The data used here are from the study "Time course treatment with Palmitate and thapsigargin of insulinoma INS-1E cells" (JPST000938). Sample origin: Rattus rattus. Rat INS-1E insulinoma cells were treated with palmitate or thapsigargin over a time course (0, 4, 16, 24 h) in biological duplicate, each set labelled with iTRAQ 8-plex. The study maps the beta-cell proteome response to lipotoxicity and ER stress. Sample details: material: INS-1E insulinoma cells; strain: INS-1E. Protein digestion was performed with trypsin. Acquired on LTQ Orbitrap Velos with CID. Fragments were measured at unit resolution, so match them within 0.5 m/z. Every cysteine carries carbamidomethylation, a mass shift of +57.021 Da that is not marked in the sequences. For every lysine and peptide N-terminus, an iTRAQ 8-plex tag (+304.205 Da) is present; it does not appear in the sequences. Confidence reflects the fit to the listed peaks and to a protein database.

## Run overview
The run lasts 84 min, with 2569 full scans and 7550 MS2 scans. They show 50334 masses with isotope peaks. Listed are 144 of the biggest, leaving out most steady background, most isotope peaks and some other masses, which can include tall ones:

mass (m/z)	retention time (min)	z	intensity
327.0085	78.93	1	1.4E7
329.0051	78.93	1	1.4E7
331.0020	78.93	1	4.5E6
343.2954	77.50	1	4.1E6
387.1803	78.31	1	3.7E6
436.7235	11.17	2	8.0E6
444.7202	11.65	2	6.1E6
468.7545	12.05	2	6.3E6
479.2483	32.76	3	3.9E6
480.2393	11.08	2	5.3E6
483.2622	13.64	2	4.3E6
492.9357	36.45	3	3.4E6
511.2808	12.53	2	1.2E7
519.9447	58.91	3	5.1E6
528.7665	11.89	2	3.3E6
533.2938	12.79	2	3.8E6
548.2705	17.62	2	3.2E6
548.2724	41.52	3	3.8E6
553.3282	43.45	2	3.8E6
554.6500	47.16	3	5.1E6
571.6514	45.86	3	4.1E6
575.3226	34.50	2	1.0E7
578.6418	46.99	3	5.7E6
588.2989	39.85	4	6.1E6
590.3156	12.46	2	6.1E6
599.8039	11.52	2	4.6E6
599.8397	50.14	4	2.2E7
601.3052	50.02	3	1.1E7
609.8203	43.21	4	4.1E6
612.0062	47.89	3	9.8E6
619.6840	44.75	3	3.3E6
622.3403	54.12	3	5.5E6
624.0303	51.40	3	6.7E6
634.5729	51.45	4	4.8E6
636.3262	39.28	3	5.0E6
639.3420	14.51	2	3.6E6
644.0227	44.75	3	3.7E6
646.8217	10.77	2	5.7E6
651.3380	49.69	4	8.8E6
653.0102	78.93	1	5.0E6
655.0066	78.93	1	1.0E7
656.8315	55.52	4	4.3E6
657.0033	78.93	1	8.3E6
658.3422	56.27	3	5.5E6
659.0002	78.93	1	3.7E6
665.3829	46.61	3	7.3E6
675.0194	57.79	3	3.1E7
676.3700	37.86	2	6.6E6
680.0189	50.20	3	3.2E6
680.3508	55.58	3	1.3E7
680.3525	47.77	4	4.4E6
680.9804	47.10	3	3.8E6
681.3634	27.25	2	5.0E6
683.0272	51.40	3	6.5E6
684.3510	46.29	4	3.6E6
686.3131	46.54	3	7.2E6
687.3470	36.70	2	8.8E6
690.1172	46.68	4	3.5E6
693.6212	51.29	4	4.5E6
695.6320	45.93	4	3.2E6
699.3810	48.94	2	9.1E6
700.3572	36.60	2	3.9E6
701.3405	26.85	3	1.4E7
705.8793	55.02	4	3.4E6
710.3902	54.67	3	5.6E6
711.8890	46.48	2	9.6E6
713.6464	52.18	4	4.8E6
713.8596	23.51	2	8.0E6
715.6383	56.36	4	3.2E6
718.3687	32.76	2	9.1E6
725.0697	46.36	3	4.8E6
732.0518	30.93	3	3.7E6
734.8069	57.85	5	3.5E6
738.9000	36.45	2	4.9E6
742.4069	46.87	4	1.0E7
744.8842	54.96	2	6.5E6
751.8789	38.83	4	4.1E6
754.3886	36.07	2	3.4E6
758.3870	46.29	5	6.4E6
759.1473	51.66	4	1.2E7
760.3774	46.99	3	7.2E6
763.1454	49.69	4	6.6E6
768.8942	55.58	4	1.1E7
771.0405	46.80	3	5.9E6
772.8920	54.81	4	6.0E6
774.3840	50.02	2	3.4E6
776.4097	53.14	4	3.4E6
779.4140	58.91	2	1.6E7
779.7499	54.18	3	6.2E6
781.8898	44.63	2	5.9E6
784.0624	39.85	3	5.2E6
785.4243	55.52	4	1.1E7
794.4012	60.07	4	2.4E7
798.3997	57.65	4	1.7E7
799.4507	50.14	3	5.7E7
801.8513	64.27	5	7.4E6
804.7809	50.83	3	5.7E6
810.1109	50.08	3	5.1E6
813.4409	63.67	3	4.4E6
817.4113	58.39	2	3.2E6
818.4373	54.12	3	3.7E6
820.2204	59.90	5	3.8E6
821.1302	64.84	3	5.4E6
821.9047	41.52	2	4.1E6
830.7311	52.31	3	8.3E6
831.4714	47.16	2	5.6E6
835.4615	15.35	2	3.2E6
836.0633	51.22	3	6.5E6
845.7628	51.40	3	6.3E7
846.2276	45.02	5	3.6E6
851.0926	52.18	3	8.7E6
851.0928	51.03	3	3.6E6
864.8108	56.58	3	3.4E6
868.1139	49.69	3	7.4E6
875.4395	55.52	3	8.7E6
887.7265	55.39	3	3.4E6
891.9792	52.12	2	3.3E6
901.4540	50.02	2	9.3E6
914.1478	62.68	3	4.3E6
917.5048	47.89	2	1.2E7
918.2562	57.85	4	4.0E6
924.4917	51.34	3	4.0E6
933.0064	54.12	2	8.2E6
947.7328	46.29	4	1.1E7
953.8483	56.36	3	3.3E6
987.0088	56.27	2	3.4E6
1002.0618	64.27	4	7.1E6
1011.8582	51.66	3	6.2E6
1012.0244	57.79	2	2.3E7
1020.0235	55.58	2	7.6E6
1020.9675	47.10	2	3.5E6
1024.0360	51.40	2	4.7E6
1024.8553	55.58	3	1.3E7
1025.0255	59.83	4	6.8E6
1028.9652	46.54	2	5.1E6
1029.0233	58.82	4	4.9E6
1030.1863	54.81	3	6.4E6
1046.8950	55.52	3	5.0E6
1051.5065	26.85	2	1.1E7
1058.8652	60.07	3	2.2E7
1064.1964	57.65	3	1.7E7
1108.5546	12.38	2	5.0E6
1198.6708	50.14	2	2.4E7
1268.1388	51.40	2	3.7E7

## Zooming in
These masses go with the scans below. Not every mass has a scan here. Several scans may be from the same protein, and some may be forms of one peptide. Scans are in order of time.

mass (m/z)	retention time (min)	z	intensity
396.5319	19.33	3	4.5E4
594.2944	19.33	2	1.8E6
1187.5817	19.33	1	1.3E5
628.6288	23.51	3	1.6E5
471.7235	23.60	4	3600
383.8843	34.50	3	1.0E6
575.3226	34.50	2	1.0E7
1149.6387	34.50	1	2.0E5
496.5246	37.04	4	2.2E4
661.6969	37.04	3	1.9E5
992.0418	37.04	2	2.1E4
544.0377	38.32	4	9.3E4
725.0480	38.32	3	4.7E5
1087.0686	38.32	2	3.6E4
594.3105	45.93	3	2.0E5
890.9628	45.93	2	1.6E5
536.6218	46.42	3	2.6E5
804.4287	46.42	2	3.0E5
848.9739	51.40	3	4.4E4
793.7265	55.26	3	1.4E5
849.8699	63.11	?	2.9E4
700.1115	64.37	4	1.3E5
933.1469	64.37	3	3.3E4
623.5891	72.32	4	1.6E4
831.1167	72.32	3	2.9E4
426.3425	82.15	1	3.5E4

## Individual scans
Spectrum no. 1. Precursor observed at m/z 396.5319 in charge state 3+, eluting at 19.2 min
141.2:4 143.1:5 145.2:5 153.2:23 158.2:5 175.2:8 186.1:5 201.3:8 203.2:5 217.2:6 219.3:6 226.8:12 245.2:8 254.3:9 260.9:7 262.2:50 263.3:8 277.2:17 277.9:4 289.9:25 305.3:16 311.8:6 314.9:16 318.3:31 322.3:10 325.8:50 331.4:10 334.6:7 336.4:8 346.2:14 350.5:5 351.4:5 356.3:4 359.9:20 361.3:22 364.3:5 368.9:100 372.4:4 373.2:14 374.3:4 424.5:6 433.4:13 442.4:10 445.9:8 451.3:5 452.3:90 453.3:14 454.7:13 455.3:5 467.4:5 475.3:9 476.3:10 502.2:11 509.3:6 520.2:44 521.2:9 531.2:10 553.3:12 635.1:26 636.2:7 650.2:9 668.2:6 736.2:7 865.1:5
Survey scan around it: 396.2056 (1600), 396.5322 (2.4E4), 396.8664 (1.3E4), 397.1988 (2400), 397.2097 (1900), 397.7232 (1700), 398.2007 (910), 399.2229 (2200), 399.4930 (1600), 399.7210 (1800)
Potential peptides:
- FTDEESR (99%)
From: Mitochondrial fission regulator (Q7TP73, Rattus norvegicus)
Fragment ions:
m/z 368.9: y6++
m/z 452.3: b1
m/z 262.2: y2
m/z 520.2: y4
m/z 318.3: y5++
m/z 635.1: y5
m/z 453.3: b1 isotope
m/z 373.2: y3-H2O
m/z 454.7: b5-H2O++
m/z 553.3: b2
m/z 226.8: b1++
m/z 521.2: y4 isotope
m/z 245.2: y2-NH3
m/z 175.2: y1
m/z 260.9: y4++
m/z 636.2: y5 isotope
m/z 736.2: y6
m/z 374.3: y3-H2O isotope

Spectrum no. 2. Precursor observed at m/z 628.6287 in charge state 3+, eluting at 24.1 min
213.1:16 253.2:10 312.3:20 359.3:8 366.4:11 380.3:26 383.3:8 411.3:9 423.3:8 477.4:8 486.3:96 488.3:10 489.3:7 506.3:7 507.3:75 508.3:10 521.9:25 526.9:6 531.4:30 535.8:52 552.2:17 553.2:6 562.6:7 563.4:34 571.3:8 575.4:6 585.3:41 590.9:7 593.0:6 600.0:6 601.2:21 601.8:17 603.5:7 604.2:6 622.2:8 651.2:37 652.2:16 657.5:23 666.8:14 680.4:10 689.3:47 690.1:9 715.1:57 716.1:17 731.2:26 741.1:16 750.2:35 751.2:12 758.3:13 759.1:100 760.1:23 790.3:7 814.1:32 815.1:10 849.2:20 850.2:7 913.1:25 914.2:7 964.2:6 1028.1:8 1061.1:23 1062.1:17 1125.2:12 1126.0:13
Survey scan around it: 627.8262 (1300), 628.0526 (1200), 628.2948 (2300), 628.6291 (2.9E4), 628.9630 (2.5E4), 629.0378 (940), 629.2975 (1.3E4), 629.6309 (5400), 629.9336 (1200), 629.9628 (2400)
Potential peptides:
- SDDHPDVVYETM[+15.9949]R (99%)
From: Adaptor protein, phosphotyrosine interacting with PH domain and leucine zipper 1 (Appl1, A0ABK0M7T7, Rattus norvegicus)
Fragment ions:
m/z 759.1: b4
m/z 486.3: b6++
m/z 507.3: b2
m/z 715.1: y5
m/z 535.8: b7++
m/z 689.3: y11++
m/z 585.3: b8++
m/z 563.4: y9++
m/z 814.1: y6
m/z 380.3: b4++
m/z 731.2: b10++ or a4
m/z 913.1: y7
m/z 760.1: b4 isotope
m/z 552.2: y4
m/z 716.1: y5 isotope
m/z 741.1: b4-H2O
m/z 666.8: b9++
m/z 1125.2: y9
m/z 508.3: b2 isotope
m/z 815.1: y6 isotope
m/z 680.4: y11-H2O++
m/z 622.2: b3
m/z 423.3: y3
m/z 914.2: y7 isotope
m/z 553.2: y4 isotope
m/z 604.2: b3-H2O

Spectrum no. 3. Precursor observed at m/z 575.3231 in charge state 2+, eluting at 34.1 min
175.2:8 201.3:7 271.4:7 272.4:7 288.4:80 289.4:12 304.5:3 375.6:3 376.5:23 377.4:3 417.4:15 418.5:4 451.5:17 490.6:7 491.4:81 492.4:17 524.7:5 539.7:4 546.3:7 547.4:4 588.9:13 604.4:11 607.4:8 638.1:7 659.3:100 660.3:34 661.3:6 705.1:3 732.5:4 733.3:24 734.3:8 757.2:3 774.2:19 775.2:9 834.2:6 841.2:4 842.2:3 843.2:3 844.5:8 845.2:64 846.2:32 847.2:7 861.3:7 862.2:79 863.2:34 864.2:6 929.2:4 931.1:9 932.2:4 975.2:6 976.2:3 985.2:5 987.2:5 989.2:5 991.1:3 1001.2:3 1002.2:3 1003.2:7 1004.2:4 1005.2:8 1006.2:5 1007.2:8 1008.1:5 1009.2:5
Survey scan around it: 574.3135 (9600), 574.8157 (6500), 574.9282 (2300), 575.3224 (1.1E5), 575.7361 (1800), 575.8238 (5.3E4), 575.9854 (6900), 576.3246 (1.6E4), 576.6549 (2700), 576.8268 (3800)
Potential peptides:
- ADIEEIR (85%)
- ADLEEIR (15%)
From: Nucleobindin-2 (Nucb2, Q9JI85, Rattus norvegicus) (or a close relative)
Fragment ions, assuming the first:
m/z 659.3: y5
m/z 491.4: b2
m/z 288.4: y2
m/z 862.2: b5
m/z 863.2: b5 isotope
m/z 660.3: y5 isotope
m/z 733.3: b4
m/z 376.5: b1
m/z 774.2: y6
m/z 492.4: b2 isotope
m/z 417.4: y3
m/z 604.4: b3
m/z 775.2: y6 isotope
m/z 844.5: b5-H2O
m/z 175.2: y1
m/z 734.3: b4 isotope
m/z 546.3: y4
m/z 418.5: y3 isotope
m/z 377.4: b1 isotope

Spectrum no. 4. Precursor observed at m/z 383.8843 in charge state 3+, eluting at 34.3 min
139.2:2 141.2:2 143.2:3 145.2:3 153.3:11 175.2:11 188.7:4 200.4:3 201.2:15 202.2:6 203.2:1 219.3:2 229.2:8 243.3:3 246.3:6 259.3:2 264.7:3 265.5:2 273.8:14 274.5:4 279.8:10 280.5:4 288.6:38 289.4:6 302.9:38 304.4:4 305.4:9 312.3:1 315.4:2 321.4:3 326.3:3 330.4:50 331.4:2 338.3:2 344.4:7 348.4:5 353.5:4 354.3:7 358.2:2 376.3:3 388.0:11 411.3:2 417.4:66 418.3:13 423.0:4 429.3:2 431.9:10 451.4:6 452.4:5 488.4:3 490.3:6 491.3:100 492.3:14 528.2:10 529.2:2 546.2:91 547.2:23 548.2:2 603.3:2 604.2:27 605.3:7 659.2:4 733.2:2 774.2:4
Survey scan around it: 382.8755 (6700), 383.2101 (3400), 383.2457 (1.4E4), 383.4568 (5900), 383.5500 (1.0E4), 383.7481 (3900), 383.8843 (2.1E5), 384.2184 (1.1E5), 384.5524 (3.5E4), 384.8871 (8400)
Same neutral mass as scan 3, in a different charge state and at about the same time. The peaks in common include scan 3's b1, b2, b3, y1, y3 and y4.
Potential peptides:
- ADIEEIR (85%)
- ADLEEIR (15%)
From: Nucleobindin-2 (Nucb2, Q9JI85, Rattus norvegicus) (or a close relative)
Fragment ions, assuming the first:
m/z 491.3: b2
m/z 546.2: y4
m/z 417.4: y3
m/z 330.4: y5++
m/z 302.9: b3++
m/z 604.2: b3
m/z 547.2: y4 isotope
m/z 492.3: b2 isotope
m/z 273.8: y4++
m/z 418.3: y3 isotope
m/z 388.0: y6++
m/z 175.2: y1
m/z 528.2: y4-H2O
m/z 431.9: b5++
m/z 605.3: b3 isotope
m/z 488.4: b6++
m/z 376.3: b1
m/z 529.2: y4-H2O isotope

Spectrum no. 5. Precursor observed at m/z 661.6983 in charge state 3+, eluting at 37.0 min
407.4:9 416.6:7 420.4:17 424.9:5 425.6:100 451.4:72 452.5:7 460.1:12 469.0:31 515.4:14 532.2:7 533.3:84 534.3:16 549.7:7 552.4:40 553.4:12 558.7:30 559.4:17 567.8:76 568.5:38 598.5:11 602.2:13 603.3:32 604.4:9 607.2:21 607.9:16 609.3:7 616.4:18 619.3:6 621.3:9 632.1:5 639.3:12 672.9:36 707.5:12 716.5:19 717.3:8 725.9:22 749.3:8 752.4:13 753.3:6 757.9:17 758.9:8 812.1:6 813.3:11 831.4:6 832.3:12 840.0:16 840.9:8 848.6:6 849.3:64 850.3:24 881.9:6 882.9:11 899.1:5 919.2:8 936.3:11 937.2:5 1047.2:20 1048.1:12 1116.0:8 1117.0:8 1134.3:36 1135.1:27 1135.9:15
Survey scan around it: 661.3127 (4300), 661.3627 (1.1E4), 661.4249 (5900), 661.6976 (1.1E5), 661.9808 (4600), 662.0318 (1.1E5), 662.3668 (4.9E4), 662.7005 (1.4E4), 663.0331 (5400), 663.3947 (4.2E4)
Potential peptides:
- DIPSDSQSPISTK (99%)
From: Myb-binding protein 1A (Mybbp1a, O35821, Rattus norvegicus)
Fragment ions:
m/z 425.6: y5++
m/z 533.3: b2
m/z 567.8: b8++
m/z 451.4: y1
m/z 849.3: y5
m/z 552.4: y2
m/z 672.9: b10++
m/z 469.0: y6++
m/z 558.7: b8-H2O++
m/z 850.3: y5 isotope
m/z 725.9: y11++
m/z 716.5: b11++
m/z 616.4: b9++
m/z 420.4: b1
m/z 757.9: b12-H2O++
m/z 534.3: b2 isotope
m/z 515.4: b2-H2O or b7-H2O++
m/z 752.4: y4
m/z 553.4: y2 isotope
m/z 832.3: b5
m/z 707.5: b11-H2O++
m/z 639.3: y3
m/z 452.5: y1 isotope
m/z 753.3: y4 isotope

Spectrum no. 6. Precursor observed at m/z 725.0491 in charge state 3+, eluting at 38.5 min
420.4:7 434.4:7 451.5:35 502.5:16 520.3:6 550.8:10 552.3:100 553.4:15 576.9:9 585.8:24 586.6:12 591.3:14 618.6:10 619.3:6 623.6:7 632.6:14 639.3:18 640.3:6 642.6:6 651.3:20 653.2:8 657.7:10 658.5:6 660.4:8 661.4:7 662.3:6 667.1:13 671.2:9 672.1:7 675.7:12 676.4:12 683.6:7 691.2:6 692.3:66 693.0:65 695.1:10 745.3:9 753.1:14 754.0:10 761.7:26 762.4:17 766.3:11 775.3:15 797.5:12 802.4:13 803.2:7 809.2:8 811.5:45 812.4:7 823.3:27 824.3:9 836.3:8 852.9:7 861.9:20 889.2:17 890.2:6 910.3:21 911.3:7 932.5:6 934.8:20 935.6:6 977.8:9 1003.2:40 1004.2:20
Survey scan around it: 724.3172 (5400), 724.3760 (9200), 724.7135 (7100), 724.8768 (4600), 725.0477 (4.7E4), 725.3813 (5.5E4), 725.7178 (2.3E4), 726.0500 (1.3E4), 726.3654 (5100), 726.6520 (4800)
Potential peptides:
- DGNLANNPYSGDVTK (99%)
From: Ubiquitin-associated protein 2 (Ubap2, A0A0G2JYI7, Rattus norvegicus)
Fragment ions:
m/z 552.3: y2
m/z 811.5: b13++
m/z 1003.2: b7
m/z 451.5: y1
m/z 823.3: y5
m/z 761.7: b12++
m/z 585.8: y8++
m/z 910.3: y6
m/z 1004.2: b7 isotope
m/z 861.9: b14++
m/z 651.3: y3
m/z 889.2: b6
m/z 553.4: y2 isotope
m/z 775.3: b5
m/z 632.6: b9++
m/z 591.3: b3
m/z 802.4: b13-H2O++
m/z 675.7: b10++
m/z 766.3: y4
m/z 550.8: b8++
m/z 824.3: y5 isotope
m/z 911.3: y6 isotope
m/z 642.6: y9++
m/z 890.2: b6 isotope

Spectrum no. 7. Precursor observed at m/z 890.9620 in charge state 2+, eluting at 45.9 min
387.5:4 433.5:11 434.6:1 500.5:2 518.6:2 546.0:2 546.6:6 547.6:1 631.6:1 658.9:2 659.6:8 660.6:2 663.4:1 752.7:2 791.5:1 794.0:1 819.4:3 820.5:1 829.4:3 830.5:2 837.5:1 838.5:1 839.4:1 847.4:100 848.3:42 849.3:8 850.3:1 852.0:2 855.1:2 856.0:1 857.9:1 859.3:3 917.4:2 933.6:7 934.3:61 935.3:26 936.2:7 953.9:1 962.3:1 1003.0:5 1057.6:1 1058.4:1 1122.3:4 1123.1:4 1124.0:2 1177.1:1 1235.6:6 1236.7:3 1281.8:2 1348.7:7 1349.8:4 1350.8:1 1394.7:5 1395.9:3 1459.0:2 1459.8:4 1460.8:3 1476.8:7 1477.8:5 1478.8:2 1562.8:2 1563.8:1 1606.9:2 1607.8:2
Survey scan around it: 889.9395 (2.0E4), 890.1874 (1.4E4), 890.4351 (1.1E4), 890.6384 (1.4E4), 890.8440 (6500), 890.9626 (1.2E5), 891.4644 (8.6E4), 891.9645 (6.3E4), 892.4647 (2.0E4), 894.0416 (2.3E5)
Potential peptides:
- QLICDPSYIPDR (99%)
From: Rab GDP dissociation inhibitor alpha (Gdi1, P50398, Rattus norvegicus)
Fragment ions:
m/z 847.4: y7
m/z 934.3: b5
m/z 848.3: y7 isotope
m/z 935.3: b5 isotope
m/z 433.5: b1
m/z 659.6: b3
m/z 1348.7: y11
m/z 546.6: b2
m/z 1235.6: y10
m/z 1394.7: b9
m/z 1349.8: y11 isotope
m/z 387.5: y3
m/z 1395.9: b9 isotope
m/z 1236.7: y10 isotope
m/z 819.4: b4
m/z 829.4: y7-H2O
m/z 660.6: b3 isotope
m/z 1606.9: b11
m/z 500.5: y4
m/z 1607.8: b11 isotope
m/z 434.6: b1 isotope
m/z 820.5: b4 isotope
m/z 547.6: b2 isotope

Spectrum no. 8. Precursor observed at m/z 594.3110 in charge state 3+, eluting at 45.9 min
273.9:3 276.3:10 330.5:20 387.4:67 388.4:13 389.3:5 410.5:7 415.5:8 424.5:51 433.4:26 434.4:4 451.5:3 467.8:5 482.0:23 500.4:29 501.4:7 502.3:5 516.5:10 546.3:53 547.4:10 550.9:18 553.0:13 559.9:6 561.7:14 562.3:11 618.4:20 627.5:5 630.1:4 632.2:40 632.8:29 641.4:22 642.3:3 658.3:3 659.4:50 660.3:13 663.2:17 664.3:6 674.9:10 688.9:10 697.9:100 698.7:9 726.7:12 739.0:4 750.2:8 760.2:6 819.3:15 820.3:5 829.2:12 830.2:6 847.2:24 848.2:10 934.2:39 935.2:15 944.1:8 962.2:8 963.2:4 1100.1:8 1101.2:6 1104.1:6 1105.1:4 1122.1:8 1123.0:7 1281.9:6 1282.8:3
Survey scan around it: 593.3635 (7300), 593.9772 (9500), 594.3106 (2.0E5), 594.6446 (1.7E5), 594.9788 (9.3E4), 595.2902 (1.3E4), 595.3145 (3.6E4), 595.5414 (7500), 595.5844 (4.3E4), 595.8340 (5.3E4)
The same neutral mass as scan 7, in a different charge state and at about the same time. The peaks in common include that scan's b1, b2, b3, b4, b5, y3, y4 and y7.
Potential peptides:
- QLICDPSYIPDR (99%)
From: Rab GDP dissociation inhibitor alpha (Gdi1, P50398, Rattus norvegicus)
Fragment ions:
m/z 697.9: b9++
m/z 387.4: y3
m/z 546.3: b2
m/z 424.5: y7++
m/z 659.4: b3
m/z 632.2: b8-H2O++
m/z 934.2: b5
m/z 500.4: y4
m/z 433.4: b1
m/z 847.2: y7
m/z 482.0: y8++
m/z 641.4: b8++ or b3-H2O
m/z 330.5: b3++
m/z 618.4: y10++
m/z 550.9: b7-H2O++
m/z 663.2: y5
m/z 819.3: b4
m/z 935.2: b5 isotope
m/z 561.7: y9++
m/z 388.4: y3 isotope
m/z 660.3: b3 isotope
m/z 848.2: y7 isotope
m/z 674.9: y11++
m/z 688.9: b9-H2O++
m/z 516.5: b6++
m/z 547.4: b2 isotope
m/z 750.2: y6
m/z 962.2: y8
m/z 501.4: y4 isotope
m/z 559.9: b7++
m/z 664.3: y5 isotope
m/z 820.3: b4 isotope
m/z 963.2: y8 isotope
m/z 434.4: b1 isotope

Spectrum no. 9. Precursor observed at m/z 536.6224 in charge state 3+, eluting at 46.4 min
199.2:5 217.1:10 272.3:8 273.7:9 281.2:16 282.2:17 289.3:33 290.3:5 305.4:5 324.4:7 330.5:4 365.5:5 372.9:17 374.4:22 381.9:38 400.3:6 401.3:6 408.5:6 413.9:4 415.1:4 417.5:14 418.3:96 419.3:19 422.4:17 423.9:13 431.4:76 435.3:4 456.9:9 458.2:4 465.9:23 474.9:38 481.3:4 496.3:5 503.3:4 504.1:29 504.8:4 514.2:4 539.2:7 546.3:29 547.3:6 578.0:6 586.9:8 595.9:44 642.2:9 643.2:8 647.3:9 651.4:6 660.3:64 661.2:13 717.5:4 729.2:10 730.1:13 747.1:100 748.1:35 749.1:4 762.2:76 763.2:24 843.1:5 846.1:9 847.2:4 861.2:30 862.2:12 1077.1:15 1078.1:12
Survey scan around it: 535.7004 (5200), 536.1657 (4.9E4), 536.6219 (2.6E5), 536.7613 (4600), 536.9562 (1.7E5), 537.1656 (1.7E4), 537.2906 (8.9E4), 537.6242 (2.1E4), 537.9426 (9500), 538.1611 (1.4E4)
Potential peptides:
- LQTDVSELENR (99%)
From: Leucine zipper transcription factor-like protein 1 (Lztfl1, Q562C6, Rattus norvegicus)
Fragment ions:
m/z 747.1: y6
m/z 418.3: y3 or b1
m/z 431.4: b5++
m/z 762.2: b4
m/z 660.3: y5 or b9++
m/z 595.9: y10++ or b8++
m/z 474.9: b6++
m/z 381.9: b4++
m/z 748.1: y6 isotope
m/z 289.3: y2
m/z 546.3: b2
m/z 763.2: b4 isotope
m/z 465.9: b6-H2O++
m/z 374.4: y6++
m/z 422.4: b5-H2O++
m/z 423.9: y7++
m/z 642.2: y5-H2O
m/z 647.3: b3
m/z 846.1: y7
m/z 273.7: b2++
m/z 586.9: b8-H2O++ or y10-H2O++
m/z 539.2: b7++
m/z 547.3: b2 isotope
m/z 651.4: b9-H2O++
m/z 330.5: y5++
m/z 847.2: y7 isotope
m/z 481.3: y8++
m/z 717.5: b10++
m/z 514.2: y4-NH3

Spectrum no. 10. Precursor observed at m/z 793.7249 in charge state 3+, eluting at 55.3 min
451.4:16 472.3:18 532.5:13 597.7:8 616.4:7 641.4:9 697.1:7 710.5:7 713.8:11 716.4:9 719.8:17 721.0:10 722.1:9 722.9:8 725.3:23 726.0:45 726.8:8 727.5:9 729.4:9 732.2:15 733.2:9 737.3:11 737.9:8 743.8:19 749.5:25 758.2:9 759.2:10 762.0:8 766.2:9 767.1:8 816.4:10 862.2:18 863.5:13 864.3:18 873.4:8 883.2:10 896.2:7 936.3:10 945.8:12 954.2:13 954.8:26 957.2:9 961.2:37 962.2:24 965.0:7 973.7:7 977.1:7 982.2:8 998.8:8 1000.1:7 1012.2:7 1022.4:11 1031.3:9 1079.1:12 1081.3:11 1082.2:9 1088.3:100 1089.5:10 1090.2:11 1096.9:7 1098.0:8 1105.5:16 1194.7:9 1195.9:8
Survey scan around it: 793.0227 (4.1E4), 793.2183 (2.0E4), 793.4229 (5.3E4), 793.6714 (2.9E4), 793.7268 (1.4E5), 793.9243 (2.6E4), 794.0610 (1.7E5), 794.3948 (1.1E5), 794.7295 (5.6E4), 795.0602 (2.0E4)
Potential peptides:
- DLYANTVLSGGTTM[+15.9949]YPGIAD (65%)
From: Actin, cytoplasmic 2 (Actg1, P63259, Rattus norvegicus) (or a close relative), if the peptide is right
Fragment ions:
m/z 1088.3: b18++
m/z 472.3: y5
m/z 863.5: b5-H2O
m/z 883.2: y8
m/z 1194.7: b8
m/z 1195.9: b8 isotope

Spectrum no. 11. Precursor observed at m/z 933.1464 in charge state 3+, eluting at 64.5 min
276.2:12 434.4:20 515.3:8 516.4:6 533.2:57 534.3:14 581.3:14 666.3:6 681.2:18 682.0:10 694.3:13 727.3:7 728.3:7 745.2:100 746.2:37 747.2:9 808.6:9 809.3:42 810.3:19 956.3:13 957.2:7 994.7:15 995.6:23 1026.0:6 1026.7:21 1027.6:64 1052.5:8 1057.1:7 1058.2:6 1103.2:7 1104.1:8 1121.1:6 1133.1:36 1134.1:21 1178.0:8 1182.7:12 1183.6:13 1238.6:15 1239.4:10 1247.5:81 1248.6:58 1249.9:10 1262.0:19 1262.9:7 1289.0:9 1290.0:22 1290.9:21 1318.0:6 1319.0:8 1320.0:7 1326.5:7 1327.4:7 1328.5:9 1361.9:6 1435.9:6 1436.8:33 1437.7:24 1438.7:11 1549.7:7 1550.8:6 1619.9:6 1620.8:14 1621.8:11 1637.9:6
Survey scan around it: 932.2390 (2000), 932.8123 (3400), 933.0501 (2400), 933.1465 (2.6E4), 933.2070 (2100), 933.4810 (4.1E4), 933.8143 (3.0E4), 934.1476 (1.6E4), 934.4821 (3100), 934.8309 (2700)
Potential peptides:
- EFLDFFW[+31.9898]DIAKPDQETR (85%)
From: Myb-binding protein 1A (Mybbp1a, O35821, Rattus norvegicus)
Fragment ions:
m/z 745.2: y6
m/z 533.2: y4
m/z 809.3: b4
m/z 746.2: y6 isotope
m/z 1133.1: b13++
m/z 1436.8: b8
m/z 1437.7: b8 isotope
m/z 434.4: b1
m/z 810.3: b4 isotope
m/z 1262.0: b15++
m/z 681.2: y9++
m/z 1620.8: b10
m/z 534.3: y4 isotope
m/z 581.3: b2
m/z 956.3: b5
m/z 694.3: b3
m/z 1182.7: y16++
m/z 276.2: y2
m/z 1621.8: b10 isotope
m/z 515.3: y4-H2O
m/z 1052.5: y14++
m/z 728.3: y6-NH3
m/z 957.2: b5 isotope
m/z 1549.7: b9
m/z 727.3: y6-H2O
m/z 1361.9: y9
m/z 1550.8: b9 isotope
m/z 666.3: a3

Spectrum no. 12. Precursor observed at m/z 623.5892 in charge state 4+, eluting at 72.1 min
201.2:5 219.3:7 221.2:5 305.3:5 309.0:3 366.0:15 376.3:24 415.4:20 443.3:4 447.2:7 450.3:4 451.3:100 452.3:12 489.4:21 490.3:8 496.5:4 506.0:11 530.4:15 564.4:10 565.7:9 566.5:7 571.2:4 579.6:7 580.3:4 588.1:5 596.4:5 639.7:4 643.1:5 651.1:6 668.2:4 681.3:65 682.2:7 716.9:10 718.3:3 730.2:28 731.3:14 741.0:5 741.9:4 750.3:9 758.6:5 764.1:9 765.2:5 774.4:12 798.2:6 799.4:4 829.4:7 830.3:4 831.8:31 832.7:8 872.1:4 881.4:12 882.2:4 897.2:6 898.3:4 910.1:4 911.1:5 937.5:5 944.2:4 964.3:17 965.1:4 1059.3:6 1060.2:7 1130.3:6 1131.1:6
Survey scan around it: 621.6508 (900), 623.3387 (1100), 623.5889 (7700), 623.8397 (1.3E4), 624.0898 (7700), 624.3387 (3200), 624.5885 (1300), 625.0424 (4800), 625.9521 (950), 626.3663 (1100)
Potential peptides:
- ALQLVDDAFGM[+15.9949]LM[+15.9949]EGLK (99%)
From: Ectonucleotide pyrophosphatase/phosphodiesterase family member 3 (Enpp3, P97675, Rattus norvegicus)
Fragment ions:
m/z 451.3: y1
m/z 681.3: y9++
m/z 831.8: y12++
m/z 376.3: b1
m/z 489.4: b2
m/z 415.4: b5++
m/z 964.3: b15++
m/z 530.4: b7++
m/z 366.0: b4++
m/z 452.3: y1 isotope
m/z 881.4: y13++
m/z 774.4: y11++
m/z 506.0: y6++
m/z 564.4: y2
m/z 716.9: y10++
m/z 565.7: b8++
m/z 750.3: y4
m/z 490.3: b2 isotope

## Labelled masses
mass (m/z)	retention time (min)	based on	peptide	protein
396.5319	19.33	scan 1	FTDEESR	Mitochondrial fission regulator (Q7TP73)
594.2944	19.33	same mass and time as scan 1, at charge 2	FTDEESR	Mitochondrial fission regulator (Q7TP73)
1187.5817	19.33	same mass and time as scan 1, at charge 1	FTDEESR	Mitochondrial fission regulator (Q7TP73)
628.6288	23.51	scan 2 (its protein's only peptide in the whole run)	SDDHPDVVYETM[+15.9949]R	Appl1 (rests on one peptide)
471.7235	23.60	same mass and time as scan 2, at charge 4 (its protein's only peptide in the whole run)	SDDHPDVVYETM[+15.9949]R	Appl1 (rests on one peptide)
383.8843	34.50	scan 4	ADIEEIR	Nucb2 (or a close relative)
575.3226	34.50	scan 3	ADIEEIR	Nucb2 (or a close relative)
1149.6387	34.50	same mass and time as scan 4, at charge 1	ADIEEIR	Nucb2 (or a close relative)
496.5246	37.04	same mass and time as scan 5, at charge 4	DIPSDSQSPISTK	Mybbp1a
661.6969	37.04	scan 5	DIPSDSQSPISTK	Mybbp1a
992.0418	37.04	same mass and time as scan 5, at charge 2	DIPSDSQSPISTK	Mybbp1a
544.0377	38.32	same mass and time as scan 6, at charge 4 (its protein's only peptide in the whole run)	DGNLANNPYSGDVTK	Ubap2 (rests on one peptide)
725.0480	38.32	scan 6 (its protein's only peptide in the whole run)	DGNLANNPYSGDVTK	Ubap2 (rests on one peptide)
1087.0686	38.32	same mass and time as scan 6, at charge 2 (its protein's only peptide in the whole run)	DGNLANNPYSGDVTK	Ubap2 (rests on one peptide)
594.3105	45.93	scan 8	QLICDPSYIPDR	Gdi1
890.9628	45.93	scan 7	QLICDPSYIPDR	Gdi1
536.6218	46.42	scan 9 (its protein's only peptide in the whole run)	LQTDVSELENR	Lztfl1 (rests on one peptide)
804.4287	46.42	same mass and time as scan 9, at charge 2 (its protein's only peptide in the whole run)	LQTDVSELENR	Lztfl1 (rests on one peptide)
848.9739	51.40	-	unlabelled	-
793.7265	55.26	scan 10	DLYANTVLSGGTTM[+15.9949]YPGIAD (uncertain)	Actg1 (or a close relative), if the peptide is right
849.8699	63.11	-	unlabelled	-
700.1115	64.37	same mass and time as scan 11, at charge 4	EFLDFFW[+31.9898]DIAKPDQETR	Mybbp1a
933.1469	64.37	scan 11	EFLDFFW[+31.9898]DIAKPDQETR	Mybbp1a
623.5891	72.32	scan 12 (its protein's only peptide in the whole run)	ALQLVDDAFGM[+15.9949]LM[+15.9949]EGLK	Enpp3 (rests on one peptide)
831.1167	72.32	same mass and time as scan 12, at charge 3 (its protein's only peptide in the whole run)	ALQLVDDAFGM[+15.9949]LM[+15.9949]EGLK	Enpp3 (rests on one peptide)
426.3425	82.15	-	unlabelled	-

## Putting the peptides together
- Scans 5 and 11: 2 peptides of Myb-binding protein 1A (Mybbp1a, O35821, Rattus norvegicus). These scans cover residues 32-48 and 1159-1171 of its 1344 residues.